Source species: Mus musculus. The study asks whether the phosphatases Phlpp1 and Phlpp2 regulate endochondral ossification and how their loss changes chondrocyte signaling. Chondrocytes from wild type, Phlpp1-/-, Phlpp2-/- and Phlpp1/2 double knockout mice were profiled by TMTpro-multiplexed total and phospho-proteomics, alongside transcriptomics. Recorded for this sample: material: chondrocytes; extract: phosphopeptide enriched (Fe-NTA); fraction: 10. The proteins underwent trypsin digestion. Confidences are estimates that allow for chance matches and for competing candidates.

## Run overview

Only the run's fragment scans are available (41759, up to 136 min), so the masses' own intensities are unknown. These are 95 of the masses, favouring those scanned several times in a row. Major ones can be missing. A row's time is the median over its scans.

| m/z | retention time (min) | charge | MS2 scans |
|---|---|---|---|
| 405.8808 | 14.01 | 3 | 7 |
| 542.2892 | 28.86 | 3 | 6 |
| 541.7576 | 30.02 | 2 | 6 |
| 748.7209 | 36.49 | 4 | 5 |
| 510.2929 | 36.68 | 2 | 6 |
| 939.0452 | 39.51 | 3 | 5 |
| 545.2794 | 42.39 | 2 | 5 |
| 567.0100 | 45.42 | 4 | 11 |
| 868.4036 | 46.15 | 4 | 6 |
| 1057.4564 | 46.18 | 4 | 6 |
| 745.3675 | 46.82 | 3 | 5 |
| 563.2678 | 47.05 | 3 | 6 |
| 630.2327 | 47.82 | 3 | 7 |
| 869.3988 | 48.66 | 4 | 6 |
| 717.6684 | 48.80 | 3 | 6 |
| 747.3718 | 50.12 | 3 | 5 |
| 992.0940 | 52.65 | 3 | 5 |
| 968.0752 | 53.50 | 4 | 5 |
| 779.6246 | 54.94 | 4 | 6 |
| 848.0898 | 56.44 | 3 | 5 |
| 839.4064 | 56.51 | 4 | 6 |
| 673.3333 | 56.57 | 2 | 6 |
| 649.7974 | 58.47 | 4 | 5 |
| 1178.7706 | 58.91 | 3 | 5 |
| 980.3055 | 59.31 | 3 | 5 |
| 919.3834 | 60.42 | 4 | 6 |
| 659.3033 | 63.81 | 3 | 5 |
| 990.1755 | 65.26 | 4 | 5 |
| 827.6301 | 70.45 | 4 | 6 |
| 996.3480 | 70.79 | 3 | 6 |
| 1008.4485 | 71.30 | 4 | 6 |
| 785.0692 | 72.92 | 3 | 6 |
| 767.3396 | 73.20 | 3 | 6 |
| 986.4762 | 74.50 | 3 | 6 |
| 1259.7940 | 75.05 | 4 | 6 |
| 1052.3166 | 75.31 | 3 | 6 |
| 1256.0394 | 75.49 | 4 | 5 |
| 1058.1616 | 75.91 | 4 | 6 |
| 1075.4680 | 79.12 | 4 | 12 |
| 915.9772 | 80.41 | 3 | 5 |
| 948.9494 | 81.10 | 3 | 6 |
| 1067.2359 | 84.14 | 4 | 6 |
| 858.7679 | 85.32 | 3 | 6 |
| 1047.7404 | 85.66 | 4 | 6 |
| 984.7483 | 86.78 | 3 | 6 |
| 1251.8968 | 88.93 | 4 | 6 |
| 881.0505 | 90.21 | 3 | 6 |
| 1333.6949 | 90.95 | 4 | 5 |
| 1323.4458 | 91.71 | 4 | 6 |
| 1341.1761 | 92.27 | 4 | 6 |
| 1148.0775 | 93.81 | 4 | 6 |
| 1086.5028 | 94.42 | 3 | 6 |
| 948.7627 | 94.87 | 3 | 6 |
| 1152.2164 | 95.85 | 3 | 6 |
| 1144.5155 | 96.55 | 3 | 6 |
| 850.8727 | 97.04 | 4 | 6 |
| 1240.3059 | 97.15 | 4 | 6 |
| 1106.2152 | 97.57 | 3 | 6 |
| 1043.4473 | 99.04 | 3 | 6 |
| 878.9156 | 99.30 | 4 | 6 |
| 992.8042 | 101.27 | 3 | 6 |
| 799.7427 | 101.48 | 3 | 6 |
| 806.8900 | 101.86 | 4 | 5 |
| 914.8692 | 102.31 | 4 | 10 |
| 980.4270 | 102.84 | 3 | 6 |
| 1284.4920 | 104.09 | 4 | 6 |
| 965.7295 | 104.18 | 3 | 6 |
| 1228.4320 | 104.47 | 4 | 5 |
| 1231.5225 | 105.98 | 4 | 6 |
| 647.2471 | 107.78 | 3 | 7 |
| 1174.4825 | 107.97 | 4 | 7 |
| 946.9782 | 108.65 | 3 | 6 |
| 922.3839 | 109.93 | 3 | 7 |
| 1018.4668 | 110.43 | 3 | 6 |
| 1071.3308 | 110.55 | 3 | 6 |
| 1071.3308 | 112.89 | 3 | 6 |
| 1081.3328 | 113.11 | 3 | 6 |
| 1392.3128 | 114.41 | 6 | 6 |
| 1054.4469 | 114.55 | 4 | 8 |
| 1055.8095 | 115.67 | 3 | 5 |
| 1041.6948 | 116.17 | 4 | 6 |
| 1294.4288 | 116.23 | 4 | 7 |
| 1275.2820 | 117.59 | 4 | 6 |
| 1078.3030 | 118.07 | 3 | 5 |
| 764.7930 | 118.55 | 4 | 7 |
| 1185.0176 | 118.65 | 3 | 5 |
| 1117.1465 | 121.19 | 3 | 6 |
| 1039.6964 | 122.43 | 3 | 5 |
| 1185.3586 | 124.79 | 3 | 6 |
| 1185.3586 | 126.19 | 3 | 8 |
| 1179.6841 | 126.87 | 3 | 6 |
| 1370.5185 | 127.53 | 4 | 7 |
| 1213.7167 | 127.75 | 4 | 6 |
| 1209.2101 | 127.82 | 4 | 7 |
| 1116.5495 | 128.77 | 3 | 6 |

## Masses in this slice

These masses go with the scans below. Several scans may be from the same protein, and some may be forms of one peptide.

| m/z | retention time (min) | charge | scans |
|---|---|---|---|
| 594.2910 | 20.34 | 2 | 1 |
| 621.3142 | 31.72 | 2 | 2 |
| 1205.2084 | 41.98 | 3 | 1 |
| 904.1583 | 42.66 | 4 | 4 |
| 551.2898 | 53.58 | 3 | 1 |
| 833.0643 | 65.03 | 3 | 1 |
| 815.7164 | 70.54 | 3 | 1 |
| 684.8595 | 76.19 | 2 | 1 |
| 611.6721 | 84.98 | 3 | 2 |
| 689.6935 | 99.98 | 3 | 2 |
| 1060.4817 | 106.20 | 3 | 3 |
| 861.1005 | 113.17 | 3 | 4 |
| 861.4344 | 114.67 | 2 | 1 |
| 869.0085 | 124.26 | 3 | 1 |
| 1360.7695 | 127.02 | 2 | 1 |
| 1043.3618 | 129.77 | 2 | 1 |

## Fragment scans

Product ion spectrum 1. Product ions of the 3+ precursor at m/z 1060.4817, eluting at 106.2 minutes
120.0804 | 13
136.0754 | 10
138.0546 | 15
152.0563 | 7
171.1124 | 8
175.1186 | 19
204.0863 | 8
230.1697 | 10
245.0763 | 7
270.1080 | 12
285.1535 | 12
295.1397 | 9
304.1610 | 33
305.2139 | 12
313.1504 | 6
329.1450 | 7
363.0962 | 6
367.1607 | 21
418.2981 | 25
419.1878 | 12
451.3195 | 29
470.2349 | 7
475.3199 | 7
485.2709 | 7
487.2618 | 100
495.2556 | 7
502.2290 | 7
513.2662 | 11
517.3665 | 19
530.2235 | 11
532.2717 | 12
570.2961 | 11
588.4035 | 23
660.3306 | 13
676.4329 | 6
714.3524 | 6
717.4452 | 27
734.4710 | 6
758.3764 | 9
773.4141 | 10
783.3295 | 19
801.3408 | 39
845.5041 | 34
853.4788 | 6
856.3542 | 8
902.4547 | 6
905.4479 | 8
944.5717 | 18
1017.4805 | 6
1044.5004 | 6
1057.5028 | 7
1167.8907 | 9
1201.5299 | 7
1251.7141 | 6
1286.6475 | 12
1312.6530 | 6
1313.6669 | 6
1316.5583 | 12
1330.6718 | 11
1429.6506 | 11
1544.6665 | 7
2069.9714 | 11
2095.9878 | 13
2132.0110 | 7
Peak labels: no ion series assigned
Ranking: no confident match

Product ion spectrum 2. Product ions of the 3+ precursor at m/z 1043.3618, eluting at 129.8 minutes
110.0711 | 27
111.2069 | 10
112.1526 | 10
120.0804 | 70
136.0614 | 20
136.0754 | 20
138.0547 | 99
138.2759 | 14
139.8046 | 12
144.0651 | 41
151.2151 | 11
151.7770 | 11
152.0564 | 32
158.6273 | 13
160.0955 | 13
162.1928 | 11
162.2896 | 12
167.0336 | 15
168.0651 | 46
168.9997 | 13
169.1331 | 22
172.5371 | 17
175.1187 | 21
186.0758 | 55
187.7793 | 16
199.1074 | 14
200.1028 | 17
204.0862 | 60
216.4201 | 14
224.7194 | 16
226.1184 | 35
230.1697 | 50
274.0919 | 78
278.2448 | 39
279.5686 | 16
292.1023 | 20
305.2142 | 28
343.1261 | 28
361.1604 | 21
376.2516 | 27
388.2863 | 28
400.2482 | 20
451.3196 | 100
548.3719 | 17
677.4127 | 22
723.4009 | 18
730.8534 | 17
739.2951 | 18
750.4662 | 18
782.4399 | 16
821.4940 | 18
Peak labels: no ion series assigned
Ranking: no peptide assigned

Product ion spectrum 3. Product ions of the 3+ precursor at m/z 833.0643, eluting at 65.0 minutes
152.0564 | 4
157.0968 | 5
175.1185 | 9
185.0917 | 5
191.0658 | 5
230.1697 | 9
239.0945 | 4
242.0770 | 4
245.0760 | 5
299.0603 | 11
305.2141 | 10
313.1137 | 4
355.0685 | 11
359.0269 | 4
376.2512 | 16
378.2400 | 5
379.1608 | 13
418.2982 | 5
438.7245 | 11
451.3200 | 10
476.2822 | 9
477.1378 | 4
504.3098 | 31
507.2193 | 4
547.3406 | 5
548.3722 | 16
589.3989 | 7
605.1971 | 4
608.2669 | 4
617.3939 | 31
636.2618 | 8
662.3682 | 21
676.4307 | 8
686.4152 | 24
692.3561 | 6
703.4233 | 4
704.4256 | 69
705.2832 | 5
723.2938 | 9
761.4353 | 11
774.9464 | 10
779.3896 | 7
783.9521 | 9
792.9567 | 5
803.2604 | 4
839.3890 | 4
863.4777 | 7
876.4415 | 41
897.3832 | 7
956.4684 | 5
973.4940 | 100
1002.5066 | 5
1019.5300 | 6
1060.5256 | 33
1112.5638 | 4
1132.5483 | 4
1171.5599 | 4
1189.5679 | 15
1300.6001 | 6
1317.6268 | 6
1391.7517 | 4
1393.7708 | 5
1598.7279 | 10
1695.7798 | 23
Peak labels:
175.1185,y1 +R
476.2822,y4 +TSI
692.3561,y6 +SE
779.3896,y7 +S
876.4415,y8 +P
438.7245,y8^2+
973.4940,y9 +P
1060.5256,y10 +S
1189.5679,y11 +E
1317.6268,y12 +Q
897.3832,y16^2+
376.2512,b1 +(+304.21)-A
504.3098,b2 +Q
617.3939,b3 +L
704.4256,b4 +S
956.4684,y9-NH3
1171.5599,y11-H2O
1300.6001,y12-NH3
1598.7279,y15-H3PO4
1695.7798,y16-H3PO4
686.4152,b4-H2O
589.3989,a3
676.4307,a4
157.0968,int. SP-CO
185.0917,int. SP
477.1378,int. PPS(+79.97)D
605.1971,int. PPS(+79.97)DQ
305.2141,tag ion
Ranking:
#1 (+304.21)-AQLSPPS(+79.97)DQESPPSSETSIR - 98%
Source protein: Chloride channel protein 2 (Clcn2, Q9R0A1)

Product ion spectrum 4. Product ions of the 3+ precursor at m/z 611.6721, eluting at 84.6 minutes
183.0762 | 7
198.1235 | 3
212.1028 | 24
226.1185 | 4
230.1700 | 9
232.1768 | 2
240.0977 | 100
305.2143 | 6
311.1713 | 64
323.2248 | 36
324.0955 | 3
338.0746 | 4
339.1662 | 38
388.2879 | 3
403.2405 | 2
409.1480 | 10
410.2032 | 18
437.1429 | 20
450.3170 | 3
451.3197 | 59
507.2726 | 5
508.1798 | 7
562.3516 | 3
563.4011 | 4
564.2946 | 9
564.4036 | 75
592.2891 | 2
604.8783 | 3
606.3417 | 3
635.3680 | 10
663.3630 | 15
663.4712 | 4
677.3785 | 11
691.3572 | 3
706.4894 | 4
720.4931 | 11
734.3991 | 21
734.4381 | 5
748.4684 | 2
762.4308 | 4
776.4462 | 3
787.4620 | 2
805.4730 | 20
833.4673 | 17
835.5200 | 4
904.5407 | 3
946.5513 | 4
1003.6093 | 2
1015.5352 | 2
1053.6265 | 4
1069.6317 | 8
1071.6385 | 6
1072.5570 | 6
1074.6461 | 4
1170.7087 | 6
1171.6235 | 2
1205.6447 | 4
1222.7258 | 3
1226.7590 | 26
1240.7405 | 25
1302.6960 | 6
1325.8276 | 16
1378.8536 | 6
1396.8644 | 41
Peak labels:
451.3197,y1 +K(+304.21)
564.4036,y2 +L
564.2946,y7^2+
805.4730,b5
787.4620,b5-H2O
1171.6235,b9-H3PO4
305.2143,tag ion
Ranking:
#1 (+304.21)-SQSVVDPT(+79.97)ALK(+304.21) - 90%
Source protein: Clavesin-2 (Clvs2, Q8BG92)

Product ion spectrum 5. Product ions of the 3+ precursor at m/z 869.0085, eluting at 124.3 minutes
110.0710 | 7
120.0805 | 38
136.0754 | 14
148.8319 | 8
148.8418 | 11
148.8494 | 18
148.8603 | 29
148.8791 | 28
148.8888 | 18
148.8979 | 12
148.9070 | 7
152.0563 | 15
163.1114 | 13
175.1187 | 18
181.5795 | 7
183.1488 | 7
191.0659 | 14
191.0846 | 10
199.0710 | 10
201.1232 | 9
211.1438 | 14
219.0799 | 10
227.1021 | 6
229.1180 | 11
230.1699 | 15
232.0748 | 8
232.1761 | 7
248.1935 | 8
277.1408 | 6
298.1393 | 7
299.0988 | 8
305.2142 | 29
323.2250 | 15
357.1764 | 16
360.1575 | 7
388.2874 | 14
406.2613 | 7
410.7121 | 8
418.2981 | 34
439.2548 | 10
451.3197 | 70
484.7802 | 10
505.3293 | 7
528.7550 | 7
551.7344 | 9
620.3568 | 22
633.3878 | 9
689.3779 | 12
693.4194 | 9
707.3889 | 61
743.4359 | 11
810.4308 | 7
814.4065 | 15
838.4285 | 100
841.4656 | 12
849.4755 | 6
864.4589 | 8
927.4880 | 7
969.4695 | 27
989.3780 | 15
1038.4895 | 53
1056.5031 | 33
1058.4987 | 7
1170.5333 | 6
Peak labels:
191.0659,y2 +GD
418.2981,b1 +(+304.21)-L
505.3293,b2 +S
620.3568,b3 +D
707.3889,b4 +S
838.4285,b5 +M
969.4695,b6 +M
1056.5031,b7 +S
689.3779,b4-H2O
1038.4895,b7-H2O
810.4308,a5
360.1575,int. MLD
305.2142,tag ion
Ranking:
#1 (+304.21)-LSDSMMSMLDLS(+79.97)GNSDDC(+57.02)AGD - 50%
#2 (+304.21)-LSDSMMSMLDLSGNS(+79.97)DDC(+57.02)AGD - 40%
Localization is not certain.
Source protein: Guanine nucleotide-binding protein-like 3-like protein (Gnl3l, Q6PGG6)

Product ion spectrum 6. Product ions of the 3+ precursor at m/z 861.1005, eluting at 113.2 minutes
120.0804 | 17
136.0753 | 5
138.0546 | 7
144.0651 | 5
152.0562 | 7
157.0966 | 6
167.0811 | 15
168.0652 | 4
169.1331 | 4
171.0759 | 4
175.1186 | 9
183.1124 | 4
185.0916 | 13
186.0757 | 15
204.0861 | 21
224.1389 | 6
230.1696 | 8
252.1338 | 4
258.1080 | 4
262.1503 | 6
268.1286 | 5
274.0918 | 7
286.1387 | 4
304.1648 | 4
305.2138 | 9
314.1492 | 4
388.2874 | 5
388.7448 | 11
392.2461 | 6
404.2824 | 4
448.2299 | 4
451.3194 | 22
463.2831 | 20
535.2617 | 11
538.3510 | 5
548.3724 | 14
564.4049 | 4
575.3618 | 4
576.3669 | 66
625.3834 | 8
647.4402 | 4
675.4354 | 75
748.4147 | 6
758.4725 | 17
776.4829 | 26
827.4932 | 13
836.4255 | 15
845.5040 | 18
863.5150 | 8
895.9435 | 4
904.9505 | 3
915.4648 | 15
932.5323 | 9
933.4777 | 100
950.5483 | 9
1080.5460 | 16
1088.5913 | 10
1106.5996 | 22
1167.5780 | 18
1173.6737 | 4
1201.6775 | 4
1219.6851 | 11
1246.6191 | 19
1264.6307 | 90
Peak labels:
175.1186,y1 +R
262.1503,y2 +S
448.2299,y3 +W
535.2617,y4 +S
836.4255,y7 +STL
933.4777,y8 +P
1080.5460,y9 +F
1167.5780,y10 +S
1264.6307,y11 +P
392.2461,b1 +(+304.21)-S
463.2831,b2 +A
576.3669,b3 +L
675.4354,b4 +V
776.4829,b5 +T
863.5150,b6 +S
950.5483,b7 +S
915.4648,y8-H2O
1246.6191,y11-H2O
904.9505,y17-H3PO4^2+
758.4725,b5-H2O
845.5040,b6-H2O
932.5323,b7-H2O
1106.5996,b9-H3PO4
1219.6851,b10-H3PO4
548.3724,a3
647.4402,a4
157.0966,int. PS-CO
167.0811,int. PS-H2O
185.0916,int. PS
268.1286,int. PST-H2O
286.1387,int. PST
120.0804,Imm-F
305.2138,tag ion
Ranking:
#1 (+304.21)-SALVTSSSS(+79.97)LPSFPSTLSWSR - 55%
#2 (+304.21)-SALVTSSS(+79.97)SLPSFPSTLSWSR - 40%
Localization is not certain.
Source protein: ARF GTPase-activating protein GIT2 (Git2, Q9JLQ2)

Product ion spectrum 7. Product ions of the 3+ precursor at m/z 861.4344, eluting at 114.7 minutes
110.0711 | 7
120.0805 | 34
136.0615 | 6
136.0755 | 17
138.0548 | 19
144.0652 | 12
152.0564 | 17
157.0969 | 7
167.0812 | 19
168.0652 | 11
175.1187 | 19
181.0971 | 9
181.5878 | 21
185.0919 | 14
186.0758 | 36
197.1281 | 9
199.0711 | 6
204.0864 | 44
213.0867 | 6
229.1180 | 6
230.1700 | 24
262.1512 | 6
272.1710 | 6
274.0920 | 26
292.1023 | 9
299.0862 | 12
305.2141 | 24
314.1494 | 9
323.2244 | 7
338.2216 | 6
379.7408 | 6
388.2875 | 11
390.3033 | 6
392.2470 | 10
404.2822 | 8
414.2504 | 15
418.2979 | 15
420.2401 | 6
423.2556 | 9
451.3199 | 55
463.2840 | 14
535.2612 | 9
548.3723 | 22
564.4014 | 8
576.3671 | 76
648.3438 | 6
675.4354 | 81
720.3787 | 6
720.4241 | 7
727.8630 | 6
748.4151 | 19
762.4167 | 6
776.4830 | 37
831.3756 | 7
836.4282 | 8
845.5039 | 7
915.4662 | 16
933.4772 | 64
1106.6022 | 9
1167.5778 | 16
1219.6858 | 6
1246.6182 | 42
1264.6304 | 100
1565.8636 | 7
Peak labels:
175.1187,y1 +R
262.1512,y2 +S
535.2612,y4 +SW
648.3438,y5 +L
836.4282,y7 +ST
933.4772,y8 +P
1167.5778,y10 +SF
1264.6304,y11 +P
392.2470,b1 +(+304.21)-S
463.2840,b2 +A
576.3671,b3 +L
675.4354,b4 +V
776.4830,b5 +T
915.4662,y8-H2O
1246.6182,y11-H2O
845.5039,b6-H3PO4
1106.6022,b9-H3PO4
1219.6858,b10-H3PO4
548.3723,a3
157.0969,int. PS-CO
167.0812,int. PS-H2O
185.0919,int. PS
120.0805,Imm-F
305.2141,tag ion
Ranking:
#1 (+304.21)-SALVTS(+79.97)SSSLPSFPSTLSWSR picked at isotope +1 - 70%
#2 (+304.21)-SALVTSS(+79.97)SSLPSFPSTLSWSR picked at isotope +1 - 10%
#3 (+304.21)-SALVTSSS(+79.97)SLPSFPSTLSWSR picked at isotope +1 - 5%
#4 (+304.21)-SALVT(+79.97)SSSSLPSFPSTLSWSR picked at isotope +1 - 5%
Localization is not certain.
Source protein: ARF GTPase-activating protein GIT2 (Git2, Q9JLQ2)

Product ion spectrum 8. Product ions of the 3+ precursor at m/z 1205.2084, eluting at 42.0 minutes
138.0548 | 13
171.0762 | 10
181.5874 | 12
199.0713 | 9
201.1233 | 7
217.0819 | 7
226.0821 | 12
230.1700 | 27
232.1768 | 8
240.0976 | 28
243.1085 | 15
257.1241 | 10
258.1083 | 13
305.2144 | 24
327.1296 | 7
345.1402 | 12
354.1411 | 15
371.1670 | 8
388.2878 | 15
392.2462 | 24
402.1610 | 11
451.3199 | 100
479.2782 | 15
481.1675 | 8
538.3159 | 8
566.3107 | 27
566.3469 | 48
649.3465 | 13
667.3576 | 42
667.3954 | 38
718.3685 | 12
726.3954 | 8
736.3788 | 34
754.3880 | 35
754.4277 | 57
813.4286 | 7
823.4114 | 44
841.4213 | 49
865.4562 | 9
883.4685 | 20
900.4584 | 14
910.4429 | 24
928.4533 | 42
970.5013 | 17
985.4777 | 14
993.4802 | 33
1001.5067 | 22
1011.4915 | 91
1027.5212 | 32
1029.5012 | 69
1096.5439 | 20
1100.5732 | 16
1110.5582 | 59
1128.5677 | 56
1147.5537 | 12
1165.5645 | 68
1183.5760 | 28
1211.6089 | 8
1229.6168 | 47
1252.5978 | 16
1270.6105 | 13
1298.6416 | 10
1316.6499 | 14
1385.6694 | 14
Peak labels:
451.3199,y1 +K(+304.21)
566.3469,y2 +D
667.3954,y3 +T
754.4277,y4 +S
883.4685,y5 +E
970.5013,y6 +S
1027.5212,y7 +G
392.2462,b1 +(+304.21)-S
479.2782,b2 +S
566.3107,b3 +S
667.3576,b4 +T
754.3880,b5 +S
841.4213,b6 +S
928.4533,b7 +S
1029.5012,b8 +T
1128.5677,b9 +V
1229.6168,b10 +T
1316.6499,b11 +S
865.4562,y5-H2O
1096.5439,y8-H3PO4
1183.5760,y9-H3PO4
1270.6105,y10-H3PO4
649.3465,b4-H2O
736.3788,b5-H2O
823.4114,b6-H2O
910.4429,b7-H2O
1011.4915,b8-H2O
1110.5582,b9-H2O
1211.6089,b10-H2O
1298.6416,b11-H2O
1385.6694,b12-H2O
538.3159,a3
726.3954,a5
813.4286,a6
900.4584,a7
1001.5067,a8
1100.5732,a9
199.0713,int. SE-H2O
201.1233,int. TV
217.0819,int. SE
240.0976,int. EQ-H2O
243.1085,int. QN
257.1241,int. QQ
258.1083,int. EQ
327.1296,int. SEQ-H2O
345.1402,int. SEQ
371.1670,int. QQN
402.1610,int. GSEQ
305.2144,tag ion
Ranking:
#1 (+304.21)-SSSTSSSTVTSSAGSEQQNQSSS(+79.97)GSESTDK(+304.21) - 90%
#2 (+304.21)-SSSTSSSTVTSSAGSEQQNQSS(+79.97)SGSESTDK(+304.21) - 10%
Localization is not certain.
Source protein: RING1 and YY1-binding protein (Rybp, Q8CCI5)

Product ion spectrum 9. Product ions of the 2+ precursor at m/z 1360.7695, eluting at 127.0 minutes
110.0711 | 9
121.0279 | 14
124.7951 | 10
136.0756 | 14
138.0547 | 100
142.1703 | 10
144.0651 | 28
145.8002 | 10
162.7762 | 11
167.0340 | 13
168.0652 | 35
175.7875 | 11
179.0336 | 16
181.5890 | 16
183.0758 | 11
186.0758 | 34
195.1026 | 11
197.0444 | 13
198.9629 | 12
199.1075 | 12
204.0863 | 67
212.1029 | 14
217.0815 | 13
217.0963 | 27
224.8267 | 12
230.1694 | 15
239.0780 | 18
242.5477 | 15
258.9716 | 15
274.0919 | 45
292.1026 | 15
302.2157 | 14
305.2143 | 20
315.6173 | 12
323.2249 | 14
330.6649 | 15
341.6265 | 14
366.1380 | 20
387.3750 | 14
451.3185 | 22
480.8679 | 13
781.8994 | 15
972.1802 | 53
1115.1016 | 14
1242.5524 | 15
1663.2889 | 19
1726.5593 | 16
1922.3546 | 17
Peak labels:
451.3185,y1 +K(+304.21)
144.0651,b1 +(+42.01)-T
305.2143,tag ion
Ranking:
#1 (+42.01)-TATAAVETPK(+304.21)M(+15.99)EK(+304.21)SASK(+304.21) - 40%
Source protein: Zinc finger CCCH-type containing 12B (Zc3h12b, G3X9I7), if the peptide is right

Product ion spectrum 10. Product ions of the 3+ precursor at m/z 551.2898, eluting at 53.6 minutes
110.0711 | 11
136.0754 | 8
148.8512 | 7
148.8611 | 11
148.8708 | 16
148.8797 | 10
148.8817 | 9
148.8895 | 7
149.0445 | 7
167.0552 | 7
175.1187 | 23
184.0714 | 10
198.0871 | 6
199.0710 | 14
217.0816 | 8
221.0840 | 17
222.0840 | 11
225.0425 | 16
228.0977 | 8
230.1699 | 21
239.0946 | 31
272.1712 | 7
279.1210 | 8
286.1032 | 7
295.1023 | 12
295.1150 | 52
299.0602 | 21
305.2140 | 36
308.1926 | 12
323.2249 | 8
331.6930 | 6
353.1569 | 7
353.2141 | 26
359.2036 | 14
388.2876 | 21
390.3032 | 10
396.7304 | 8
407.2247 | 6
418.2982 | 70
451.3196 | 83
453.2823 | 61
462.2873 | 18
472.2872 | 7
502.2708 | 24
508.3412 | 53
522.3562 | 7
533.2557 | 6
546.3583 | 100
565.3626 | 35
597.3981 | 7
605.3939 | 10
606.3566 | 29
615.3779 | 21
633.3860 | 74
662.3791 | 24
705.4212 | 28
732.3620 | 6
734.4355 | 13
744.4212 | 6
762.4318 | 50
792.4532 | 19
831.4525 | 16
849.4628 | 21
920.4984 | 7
Peak labels:
451.3196,y1 +K(+304.21)
508.3412,y2 +G
565.3626,y3 +G
732.3620,y4 +S(+79.97)
418.2982,b1 +(+304.21)-L
546.3583,b2 +Q
633.3860,b3 +S
762.4318,b4 +E
849.4628,b5 +S
920.4984,b6 +A
705.4212,y5-H3PO4
353.2141,y5-H3PO4^2+
792.4532,y6-H3PO4
396.7304,y6-H3PO4^2+
615.3779,b3-H2O
744.4212,b4-H2O
831.4525,b5-H2O
390.3032,a1
605.3939,a3
734.4355,a4
199.0710,int. SE-H2O
217.0816,int. SE
305.2140,tag ion
Ranking:
#1 (+304.21)-LQSESAS(+79.97)GGK(+304.21) - 99%
Source protein: Exosome RNA helicase MTR4 (Mtrex, Q9CZU3)

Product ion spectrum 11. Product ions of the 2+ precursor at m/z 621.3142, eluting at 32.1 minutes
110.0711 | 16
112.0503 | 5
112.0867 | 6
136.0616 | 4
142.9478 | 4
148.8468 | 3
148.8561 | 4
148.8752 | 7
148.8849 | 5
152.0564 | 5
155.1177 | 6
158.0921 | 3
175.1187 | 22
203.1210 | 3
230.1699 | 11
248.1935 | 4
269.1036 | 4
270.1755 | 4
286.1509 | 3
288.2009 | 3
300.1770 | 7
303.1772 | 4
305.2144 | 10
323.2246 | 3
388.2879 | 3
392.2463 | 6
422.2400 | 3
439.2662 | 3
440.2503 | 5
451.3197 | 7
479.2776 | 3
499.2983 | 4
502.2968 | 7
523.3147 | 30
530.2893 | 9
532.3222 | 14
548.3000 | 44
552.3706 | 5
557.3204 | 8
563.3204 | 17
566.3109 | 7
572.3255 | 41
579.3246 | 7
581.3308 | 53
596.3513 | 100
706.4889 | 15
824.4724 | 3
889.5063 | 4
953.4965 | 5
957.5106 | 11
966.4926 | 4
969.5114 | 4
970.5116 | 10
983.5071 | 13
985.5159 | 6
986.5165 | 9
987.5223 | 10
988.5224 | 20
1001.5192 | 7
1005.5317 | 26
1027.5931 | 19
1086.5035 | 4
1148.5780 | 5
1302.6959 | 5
Peak labels:
175.1187,y1 +R
303.1772,y2 +Q
499.2983,y4 +PV
596.3513,y5 +P
392.2463,b1 +(+304.21)-S
479.2776,b2 +S
158.0921,y1-NH3
286.1509,y2-NH3
579.3246,y5-NH3
548.3000,b3-H3PO4
572.3255,prec-H3PO4^2+
422.2400,int. PPVQ
112.0867,Imm-R-NH3
305.2144,tag ion
Ranking:
#1 (+304.21)-SSS(+79.97)PPVQR - 98%
Source protein: Inactive tyrosine-protein kinase transmembrane receptor ROR1 (Ror1, Q9Z139)

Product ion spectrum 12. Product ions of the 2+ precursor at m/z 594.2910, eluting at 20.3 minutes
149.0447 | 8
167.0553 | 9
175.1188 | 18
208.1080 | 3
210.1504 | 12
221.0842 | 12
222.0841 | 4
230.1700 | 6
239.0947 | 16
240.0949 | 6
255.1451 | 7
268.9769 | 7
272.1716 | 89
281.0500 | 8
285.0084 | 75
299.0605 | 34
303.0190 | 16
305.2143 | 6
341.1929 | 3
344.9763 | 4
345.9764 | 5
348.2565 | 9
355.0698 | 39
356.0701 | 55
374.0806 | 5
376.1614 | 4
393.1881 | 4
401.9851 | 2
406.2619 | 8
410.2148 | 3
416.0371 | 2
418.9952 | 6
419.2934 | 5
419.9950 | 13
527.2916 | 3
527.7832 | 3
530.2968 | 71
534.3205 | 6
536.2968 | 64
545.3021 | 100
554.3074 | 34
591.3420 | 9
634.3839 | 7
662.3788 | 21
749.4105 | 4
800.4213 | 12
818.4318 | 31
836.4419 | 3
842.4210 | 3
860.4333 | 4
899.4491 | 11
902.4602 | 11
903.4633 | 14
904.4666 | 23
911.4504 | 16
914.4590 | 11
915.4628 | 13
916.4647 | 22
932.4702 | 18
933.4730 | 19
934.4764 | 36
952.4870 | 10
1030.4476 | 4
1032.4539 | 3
Peak labels:
175.1188,y1 +R
272.1716,y2 +P
406.2619,b1 +(+304.21)-T
534.3205,b2 +Q
591.3420,b3 +G
662.3788,b4 +A
749.4105,b5 +S
255.1451,y2-NH3
341.1929,y3-H3PO4
818.4318,b6-H3PO4
634.3839,a4
545.3021,prec-H3PO4^2+
305.2143,tag ion
Ranking:
#1 (+304.21)-TQGASS(+79.97)PR - 99%
Source protein: Dystrobrevin alpha (Dtna, Q9D2N4)

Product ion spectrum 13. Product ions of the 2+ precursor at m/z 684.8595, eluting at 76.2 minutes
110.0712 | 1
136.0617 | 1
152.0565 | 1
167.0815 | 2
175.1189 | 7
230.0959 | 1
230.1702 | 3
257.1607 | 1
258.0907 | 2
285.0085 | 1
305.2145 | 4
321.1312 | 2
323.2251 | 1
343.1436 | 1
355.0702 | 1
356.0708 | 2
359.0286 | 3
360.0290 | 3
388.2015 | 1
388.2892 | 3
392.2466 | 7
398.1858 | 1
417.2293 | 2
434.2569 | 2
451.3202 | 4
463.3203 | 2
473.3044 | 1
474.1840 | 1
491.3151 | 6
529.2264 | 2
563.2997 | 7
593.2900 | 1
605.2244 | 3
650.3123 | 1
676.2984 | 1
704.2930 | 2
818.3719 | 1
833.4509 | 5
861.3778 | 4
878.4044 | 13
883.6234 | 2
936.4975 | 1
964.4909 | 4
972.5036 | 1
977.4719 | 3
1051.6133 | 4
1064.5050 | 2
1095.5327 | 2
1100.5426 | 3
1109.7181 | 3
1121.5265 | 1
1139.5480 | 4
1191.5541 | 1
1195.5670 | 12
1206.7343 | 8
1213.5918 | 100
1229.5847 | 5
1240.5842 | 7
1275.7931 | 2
Peak labels:
175.1189,y1 +R
593.2900,y5
650.3123,y6 +G
878.4044,y8 +PM
977.4719,y9 +V
392.2466,b1 +(+304.21)-S
491.3151,b2 +V
833.4509,b6
964.4909,b7 +M
1095.5327,b8 +M
257.1607,y2-NH3
388.2015,y3-NH3
861.3778,y8-NH3
473.3044,b2-H2O
463.3203,a2
936.4975,a7
343.1436,int. PMGG
474.1840,int. PMGGM
605.2244,int. PMGGMM
305.2145,tag ion
Ranking:
#1 (+304.21)-SVPMGGMMVR - 99%
Source protein: Proteasome subunit beta type-6 (Psmb6, Q60692)

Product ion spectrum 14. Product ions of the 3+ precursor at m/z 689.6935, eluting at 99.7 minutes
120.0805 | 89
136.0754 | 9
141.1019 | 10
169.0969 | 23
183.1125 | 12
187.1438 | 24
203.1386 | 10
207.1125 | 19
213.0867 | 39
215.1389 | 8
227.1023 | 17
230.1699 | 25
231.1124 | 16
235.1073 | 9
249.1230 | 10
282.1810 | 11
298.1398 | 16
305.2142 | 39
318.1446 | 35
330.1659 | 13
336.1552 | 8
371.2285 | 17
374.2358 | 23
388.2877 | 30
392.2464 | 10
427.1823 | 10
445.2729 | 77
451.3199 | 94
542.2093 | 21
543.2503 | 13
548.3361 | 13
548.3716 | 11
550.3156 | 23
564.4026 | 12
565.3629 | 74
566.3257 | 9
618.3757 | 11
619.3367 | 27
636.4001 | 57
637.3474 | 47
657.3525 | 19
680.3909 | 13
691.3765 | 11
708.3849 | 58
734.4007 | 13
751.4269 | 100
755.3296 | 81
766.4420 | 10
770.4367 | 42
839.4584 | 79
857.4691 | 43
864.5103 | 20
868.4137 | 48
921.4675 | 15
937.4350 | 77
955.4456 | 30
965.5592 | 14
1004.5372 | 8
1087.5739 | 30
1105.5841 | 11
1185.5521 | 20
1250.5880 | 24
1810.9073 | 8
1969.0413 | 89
Peak labels:
451.3199,y1 +K(+304.21)
565.3629,y2 +N
636.4001,y3 +A
751.4269,y4 +D
864.5103,y5 +I
965.5592,y6 +T
543.2503,b2 +(+304.21)-S(+79.97)A
755.3296,b4 +PD
868.4137,b5 +I
955.4456,b6 +S
548.3361,y2-NH3
734.4007,y4-NH3
445.2729,b2-H3PO4
657.3525,b4-H3PO4
770.4367,b5-H3PO4
857.4691,b6-H3PO4
937.4350,b6-H2O
1004.5372,b7-H3PO4
1105.5841,b8-H3PO4
1185.5521,b8-H2O
141.1019,int. AP-CO
169.0969,int. AP
187.1438,int. TI-CO
207.1125,int. SF-CO
213.0867,int. PD
215.1389,int. TI
231.1124,int. FT-H2O
235.1073,int. SF
249.1230,int. FT
318.1446,int. SFT-H2O
330.1659,int. TID
336.1552,int. SFT
120.0805,Imm-F
305.2142,tag ion
Ranking:
#1 (+304.21)-S(+79.97)APDISFTIDANK(+304.21) - 99%
Source protein: Dystrobrevin alpha (Dtna, Q9D2N4)

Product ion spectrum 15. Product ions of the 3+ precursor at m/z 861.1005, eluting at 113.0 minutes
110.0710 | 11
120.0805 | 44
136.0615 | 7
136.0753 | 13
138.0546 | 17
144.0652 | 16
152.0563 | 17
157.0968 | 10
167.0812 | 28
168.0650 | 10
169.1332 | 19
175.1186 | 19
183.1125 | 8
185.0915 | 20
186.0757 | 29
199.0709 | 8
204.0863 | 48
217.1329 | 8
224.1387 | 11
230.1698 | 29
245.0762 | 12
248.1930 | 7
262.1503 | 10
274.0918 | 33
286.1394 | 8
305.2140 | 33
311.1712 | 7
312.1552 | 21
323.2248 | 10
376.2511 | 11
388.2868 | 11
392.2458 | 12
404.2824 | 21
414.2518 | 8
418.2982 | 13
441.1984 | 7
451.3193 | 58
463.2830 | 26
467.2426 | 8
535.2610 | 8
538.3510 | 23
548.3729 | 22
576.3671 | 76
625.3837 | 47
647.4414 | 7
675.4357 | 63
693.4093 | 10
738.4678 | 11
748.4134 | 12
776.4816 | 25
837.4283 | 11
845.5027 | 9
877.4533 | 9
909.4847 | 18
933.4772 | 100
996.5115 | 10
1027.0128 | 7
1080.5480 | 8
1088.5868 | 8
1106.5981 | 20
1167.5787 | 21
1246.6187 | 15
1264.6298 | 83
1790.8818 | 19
Peak labels:
175.1186,y1 +R
262.1503,y2 +S
535.2610,y4 +SW
933.4772,y8
467.2426,y8^2+
1080.5480,y9 +F
1167.5787,y10 +S
1264.6298,y11 +P
392.2458,b1 +(+304.21)-S
463.2830,b2 +A
576.3671,b3 +L
675.4357,b4 +V
776.4816,b5 +T
1246.6187,y11-H2O
845.5027,b6-H3PO4
1106.5981,b9-H3PO4
548.3729,a3
647.4414,a4
157.0968,int. PS-CO
167.0812,int. PS-H2O
185.0915,int. PS
286.1394,int. PST
120.0805,Imm-F
305.2140,tag ion
Ranking:
#1 (+304.21)-SALVTS(+79.97)SSSLPSFPSTLSWSR - 40%
#2 (+304.21)-SALVTSS(+79.97)SSLPSFPSTLSWSR - 25%
#3 (+304.21)-SALVTSSS(+79.97)SLPSFPSTLSWSR - 20%
#4 (+304.21)-SALVTSSSS(+79.97)LPSFPSTLSWSR - 10%
Localization is not certain.
Source protein: ARF GTPase-activating protein GIT2 (Git2, Q9JLQ2)

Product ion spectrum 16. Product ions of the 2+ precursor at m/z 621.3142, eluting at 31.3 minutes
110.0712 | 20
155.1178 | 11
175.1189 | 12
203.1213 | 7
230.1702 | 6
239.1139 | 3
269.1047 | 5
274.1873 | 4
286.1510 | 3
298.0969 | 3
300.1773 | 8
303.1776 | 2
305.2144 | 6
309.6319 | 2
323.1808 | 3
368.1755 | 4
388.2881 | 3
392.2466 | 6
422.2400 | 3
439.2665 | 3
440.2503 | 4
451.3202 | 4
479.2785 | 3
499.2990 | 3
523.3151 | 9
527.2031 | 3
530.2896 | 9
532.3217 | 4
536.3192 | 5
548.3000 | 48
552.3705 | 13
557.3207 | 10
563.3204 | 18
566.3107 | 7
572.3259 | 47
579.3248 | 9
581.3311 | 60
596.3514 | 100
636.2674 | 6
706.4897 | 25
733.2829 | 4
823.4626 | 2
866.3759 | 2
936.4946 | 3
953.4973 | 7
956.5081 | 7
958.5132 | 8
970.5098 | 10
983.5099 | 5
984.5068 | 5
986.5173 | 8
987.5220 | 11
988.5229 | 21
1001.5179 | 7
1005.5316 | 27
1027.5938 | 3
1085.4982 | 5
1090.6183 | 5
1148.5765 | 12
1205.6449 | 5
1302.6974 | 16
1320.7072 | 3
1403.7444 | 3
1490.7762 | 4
The same precursor as scan 11. Shared peaks include scan 11's b1, b2, y1, y2, y4 and y5.
Peak labels:
175.1189,y1 +R
303.1776,y2 +Q
499.2990,y4 +PV
596.3514,y5 +P
392.2466,b1 +(+304.21)-S
479.2785,b2 +S
286.1510,y2-NH3
579.3248,y5-NH3
548.3000,b3-H3PO4
572.3259,prec-H3PO4^2+
422.2400,int. PPVQ
305.2144,tag ion
Ranking:
#1 (+304.21)-SSS(+79.97)PPVQR - 98%
Source protein: Inactive tyrosine-protein kinase transmembrane receptor ROR1 (Ror1, Q9Z139)

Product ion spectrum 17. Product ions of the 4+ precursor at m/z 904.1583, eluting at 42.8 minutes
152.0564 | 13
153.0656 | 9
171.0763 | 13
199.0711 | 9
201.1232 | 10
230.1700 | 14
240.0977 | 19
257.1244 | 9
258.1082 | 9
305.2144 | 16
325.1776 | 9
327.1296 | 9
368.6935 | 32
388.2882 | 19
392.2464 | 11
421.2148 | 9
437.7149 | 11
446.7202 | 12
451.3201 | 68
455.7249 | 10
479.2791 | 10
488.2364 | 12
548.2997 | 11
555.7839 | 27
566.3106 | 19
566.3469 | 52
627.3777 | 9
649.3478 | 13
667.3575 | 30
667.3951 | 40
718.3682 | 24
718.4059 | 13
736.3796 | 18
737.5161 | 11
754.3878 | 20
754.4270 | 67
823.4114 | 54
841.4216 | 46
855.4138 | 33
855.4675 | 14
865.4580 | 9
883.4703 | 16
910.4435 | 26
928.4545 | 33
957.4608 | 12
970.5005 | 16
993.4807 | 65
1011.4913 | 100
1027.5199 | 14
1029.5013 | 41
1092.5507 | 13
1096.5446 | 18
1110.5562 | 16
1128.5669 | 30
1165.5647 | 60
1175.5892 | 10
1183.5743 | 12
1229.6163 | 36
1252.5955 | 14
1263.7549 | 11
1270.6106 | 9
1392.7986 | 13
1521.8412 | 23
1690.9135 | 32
The same neutral mass as scan 8, at another charge. The peaks in common include scan 8's b10, y1, y2, y3, y4, y5, y6 and y7.
Peak labels:
451.3201,y1 +K(+304.21)
566.3469,y2 +D
667.3951,y3 +T
754.4270,y4 +S
883.4703,y5 +E
970.5005,y6 +S
1027.5199,y7 +G
392.2464,b1 +(+304.21)-S
479.2791,b2 +S
566.3106,b3 +S
667.3575,b4 +T
754.3878,b5 +S
841.4216,b6 +S
928.4545,b7 +S
1029.5013,b8 +T
1128.5669,b9 +V
1229.6163,b10 +T
865.4580,y5-H2O
1096.5446,y8-H3PO4
1183.5743,y9-H3PO4
1270.6106,y10-H3PO4
548.2997,b3-H2O
649.3478,b4-H2O
736.3796,b5-H2O
823.4114,b6-H2O
910.4435,b7-H2O
1011.4913,b8-H2O
1110.5562,b9-H2O
201.1232,int. TV
240.0977,int. EQ-H2O
257.1244,int. QQ
258.1082,int. EQ
305.2144,tag ion
Ranking:
#1 (+304.21)-SSSTSSSTVTSSAGSEQQNQSSS(+79.97)GSESTDK(+304.21) - 85%
#2 (+304.21)-SSSTSSSTVTSSAGSEQQNQSS(+79.97)SGSESTDK(+304.21) - 10%
Localization is not certain.
Source protein: RING1 and YY1-binding protein (Rybp, Q8CCI5)

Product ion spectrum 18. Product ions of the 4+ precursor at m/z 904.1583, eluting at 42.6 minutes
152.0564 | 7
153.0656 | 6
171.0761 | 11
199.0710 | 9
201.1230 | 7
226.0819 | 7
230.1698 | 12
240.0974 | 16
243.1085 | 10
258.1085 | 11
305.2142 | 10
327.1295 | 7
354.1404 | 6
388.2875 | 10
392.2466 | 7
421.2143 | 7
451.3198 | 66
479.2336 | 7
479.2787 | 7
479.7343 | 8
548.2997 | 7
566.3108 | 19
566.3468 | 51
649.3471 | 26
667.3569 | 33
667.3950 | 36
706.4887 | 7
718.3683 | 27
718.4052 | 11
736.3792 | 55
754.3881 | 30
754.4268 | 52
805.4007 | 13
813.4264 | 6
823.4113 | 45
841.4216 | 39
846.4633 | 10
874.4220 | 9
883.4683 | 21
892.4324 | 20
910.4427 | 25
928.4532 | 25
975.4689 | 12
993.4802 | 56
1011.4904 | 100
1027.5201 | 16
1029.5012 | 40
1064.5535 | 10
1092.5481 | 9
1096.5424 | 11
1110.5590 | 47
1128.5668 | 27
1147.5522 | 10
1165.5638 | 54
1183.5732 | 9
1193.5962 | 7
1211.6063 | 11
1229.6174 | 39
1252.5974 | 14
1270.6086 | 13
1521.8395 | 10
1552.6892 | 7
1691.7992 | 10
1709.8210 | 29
Same precursor as scan 17 and at about the same time. Recurring here: scan 17's b9, b10, y1, y2, y3, y4, y5 and y7.
Peak labels:
451.3198,y1 +K(+304.21)
566.3468,y2 +D
667.3950,y3 +T
754.4268,y4 +S
883.4683,y5 +E
1027.5201,y7 +GS
392.2466,b1 +(+304.21)-S
479.2787,b2 +S
566.3108,b3 +S
667.3569,b4 +T
754.3881,b5 +S
841.4216,b6 +S
928.4532,b7 +S
1029.5012,b8 +T
1128.5668,b9 +V
1229.6174,b10 +T
1096.5424,y8-H3PO4
1183.5732,y9-H3PO4
1270.6086,y10-H3PO4
548.2997,b3-H2O
649.3471,b4-H2O
736.3792,b5-H2O
823.4113,b6-H2O
910.4427,b7-H2O
1011.4904,b8-H2O
1110.5590,b9-H2O
1211.6063,b10-H2O
813.4264,a6
201.1230,int. TV
240.0974,int. EQ-H2O
243.1085,int. QN
258.1085,int. EQ
305.2142,tag ion
Ranking:
#1 (+304.21)-SSSTSSSTVTSSAGSEQQNQSSS(+79.97)GSESTDK(+304.21) - 75%
#2 (+304.21)-SSSTSSSTVTSSAGSEQQNQSS(+79.97)SGSESTDK(+304.21) - 15%
Localization is not certain.
Source protein: RING1 and YY1-binding protein (Rybp, Q8CCI5)

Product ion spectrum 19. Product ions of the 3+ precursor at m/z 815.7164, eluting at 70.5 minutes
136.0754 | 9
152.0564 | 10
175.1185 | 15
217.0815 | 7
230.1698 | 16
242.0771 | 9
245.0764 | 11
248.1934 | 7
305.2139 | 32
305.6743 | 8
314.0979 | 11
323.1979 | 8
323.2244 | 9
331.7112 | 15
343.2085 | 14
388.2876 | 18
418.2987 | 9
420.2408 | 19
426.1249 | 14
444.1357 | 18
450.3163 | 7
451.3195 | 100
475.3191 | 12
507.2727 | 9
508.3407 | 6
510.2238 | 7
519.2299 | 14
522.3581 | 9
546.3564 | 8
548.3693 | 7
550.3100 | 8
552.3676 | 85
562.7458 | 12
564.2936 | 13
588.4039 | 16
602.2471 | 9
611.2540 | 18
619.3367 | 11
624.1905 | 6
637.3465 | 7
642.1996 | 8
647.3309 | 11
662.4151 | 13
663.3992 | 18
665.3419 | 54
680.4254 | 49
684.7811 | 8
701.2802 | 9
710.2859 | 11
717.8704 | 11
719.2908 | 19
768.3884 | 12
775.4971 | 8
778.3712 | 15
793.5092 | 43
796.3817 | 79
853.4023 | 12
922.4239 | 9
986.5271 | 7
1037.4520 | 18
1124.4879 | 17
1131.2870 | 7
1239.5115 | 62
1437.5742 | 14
Peak labels:
451.3195,y1 +K(+304.21)
552.3676,y2 +T
680.4254,y3 +Q
793.5092,y4 +I
420.2408,b1 +(+304.21)-D
507.2727,b2 +S
564.2936,b3 +G
665.3419,b4 +T
796.3817,b5 +M
853.4023,b6 +G
662.4151,y3-H2O
663.3992,y3-NH3
331.7112,y3-H2O^2+
775.4971,y4-H2O
647.3309,b4-H2O
778.3712,b5-H2O
922.4239,b7-H3PO4
1037.4520,b8-H3PO4
1124.4879,b9-H3PO4
1239.5115,b10-H3PO4
637.3465,a4
768.3884,a5
217.0815,int. ES
245.0764,int. DE
305.2139,tag ion
Ranking:
#1 (+304.21)-DSGTMGS(+79.97)DSDESVIQTK(+304.21) - 95%
Source protein: Interferon-induced helicase C domain-containing protein 1 (Ifih1, Q8R5F7)

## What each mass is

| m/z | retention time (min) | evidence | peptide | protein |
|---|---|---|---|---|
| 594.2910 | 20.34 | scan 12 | (+304.21)-TQGASS(+79.97)PR | Dtna |
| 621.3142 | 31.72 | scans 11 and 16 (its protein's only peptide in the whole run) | (+304.21)-SSS(+79.97)PPVQR | Ror1 (rests on one peptide) |
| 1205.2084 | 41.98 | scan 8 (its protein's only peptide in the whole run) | (+304.21)-SSSTSSSTVTSSAGSEQQNQSSS(+79.97)GSESTDK(+304.21) (site uncertain) | Rybp (rests on one peptide) |
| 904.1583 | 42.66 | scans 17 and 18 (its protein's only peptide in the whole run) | (+304.21)-SSSTSSSTVTSSAGSEQQNQSSS(+79.97)GSESTDK(+304.21) (site uncertain) | Rybp (rests on one peptide) |
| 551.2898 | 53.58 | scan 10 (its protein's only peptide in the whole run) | (+304.21)-LQSESAS(+79.97)GGK(+304.21) | Mtrex (rests on one peptide) |
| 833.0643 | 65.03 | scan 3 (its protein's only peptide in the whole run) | (+304.21)-AQLSPPS(+79.97)DQESPPSSETSIR | Clcn2 (rests on one peptide) |
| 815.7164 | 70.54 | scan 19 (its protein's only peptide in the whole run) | (+304.21)-DSGTMGS(+79.97)DSDESVIQTK(+304.21) | Ifih1 (rests on one peptide) |
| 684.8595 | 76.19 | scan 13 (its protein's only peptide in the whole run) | (+304.21)-SVPMGGMMVR | Psmb6 (rests on one peptide) |
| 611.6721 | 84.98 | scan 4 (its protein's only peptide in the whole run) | (+304.21)-SQSVVDPT(+79.97)ALK(+304.21) | Clvs2 (rests on one peptide) |
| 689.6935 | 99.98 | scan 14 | (+304.21)-S(+79.97)APDISFTIDANK(+304.21) | Dtna |
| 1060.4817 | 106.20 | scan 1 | no label | - |
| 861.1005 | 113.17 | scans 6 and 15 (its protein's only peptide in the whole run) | (+304.21)-SALVTSSSS(+79.97)LPSFPSTLSWSR (site uncertain) | Git2 (rests on one peptide) |
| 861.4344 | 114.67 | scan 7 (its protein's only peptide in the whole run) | (+304.21)-SALVTS(+79.97)SSSLPSFPSTLSWSR picked at isotope +1 (site uncertain) | Git2 (rests on one peptide) |
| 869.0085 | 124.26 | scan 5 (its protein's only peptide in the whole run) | (+304.21)-LSDSMMSMLDLS(+79.97)GNSDDC(+57.02)AGD (site uncertain) | Gnl3l (rests on one peptide) |
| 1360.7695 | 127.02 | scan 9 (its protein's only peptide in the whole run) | (+42.01)-TATAAVETPK(+304.21)M(+15.99)EK(+304.21)SASK(+304.21) (only a guess) | Zc3h12b, if the peptide is right (rests on one peptide) |
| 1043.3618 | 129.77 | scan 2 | no label | - |

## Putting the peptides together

- Scans 12 and 14: 2 peptides of Dystrobrevin alpha (Dtna, Q9D2N4). These scans cover residues 455-467 and 559-566 of its 746 residues.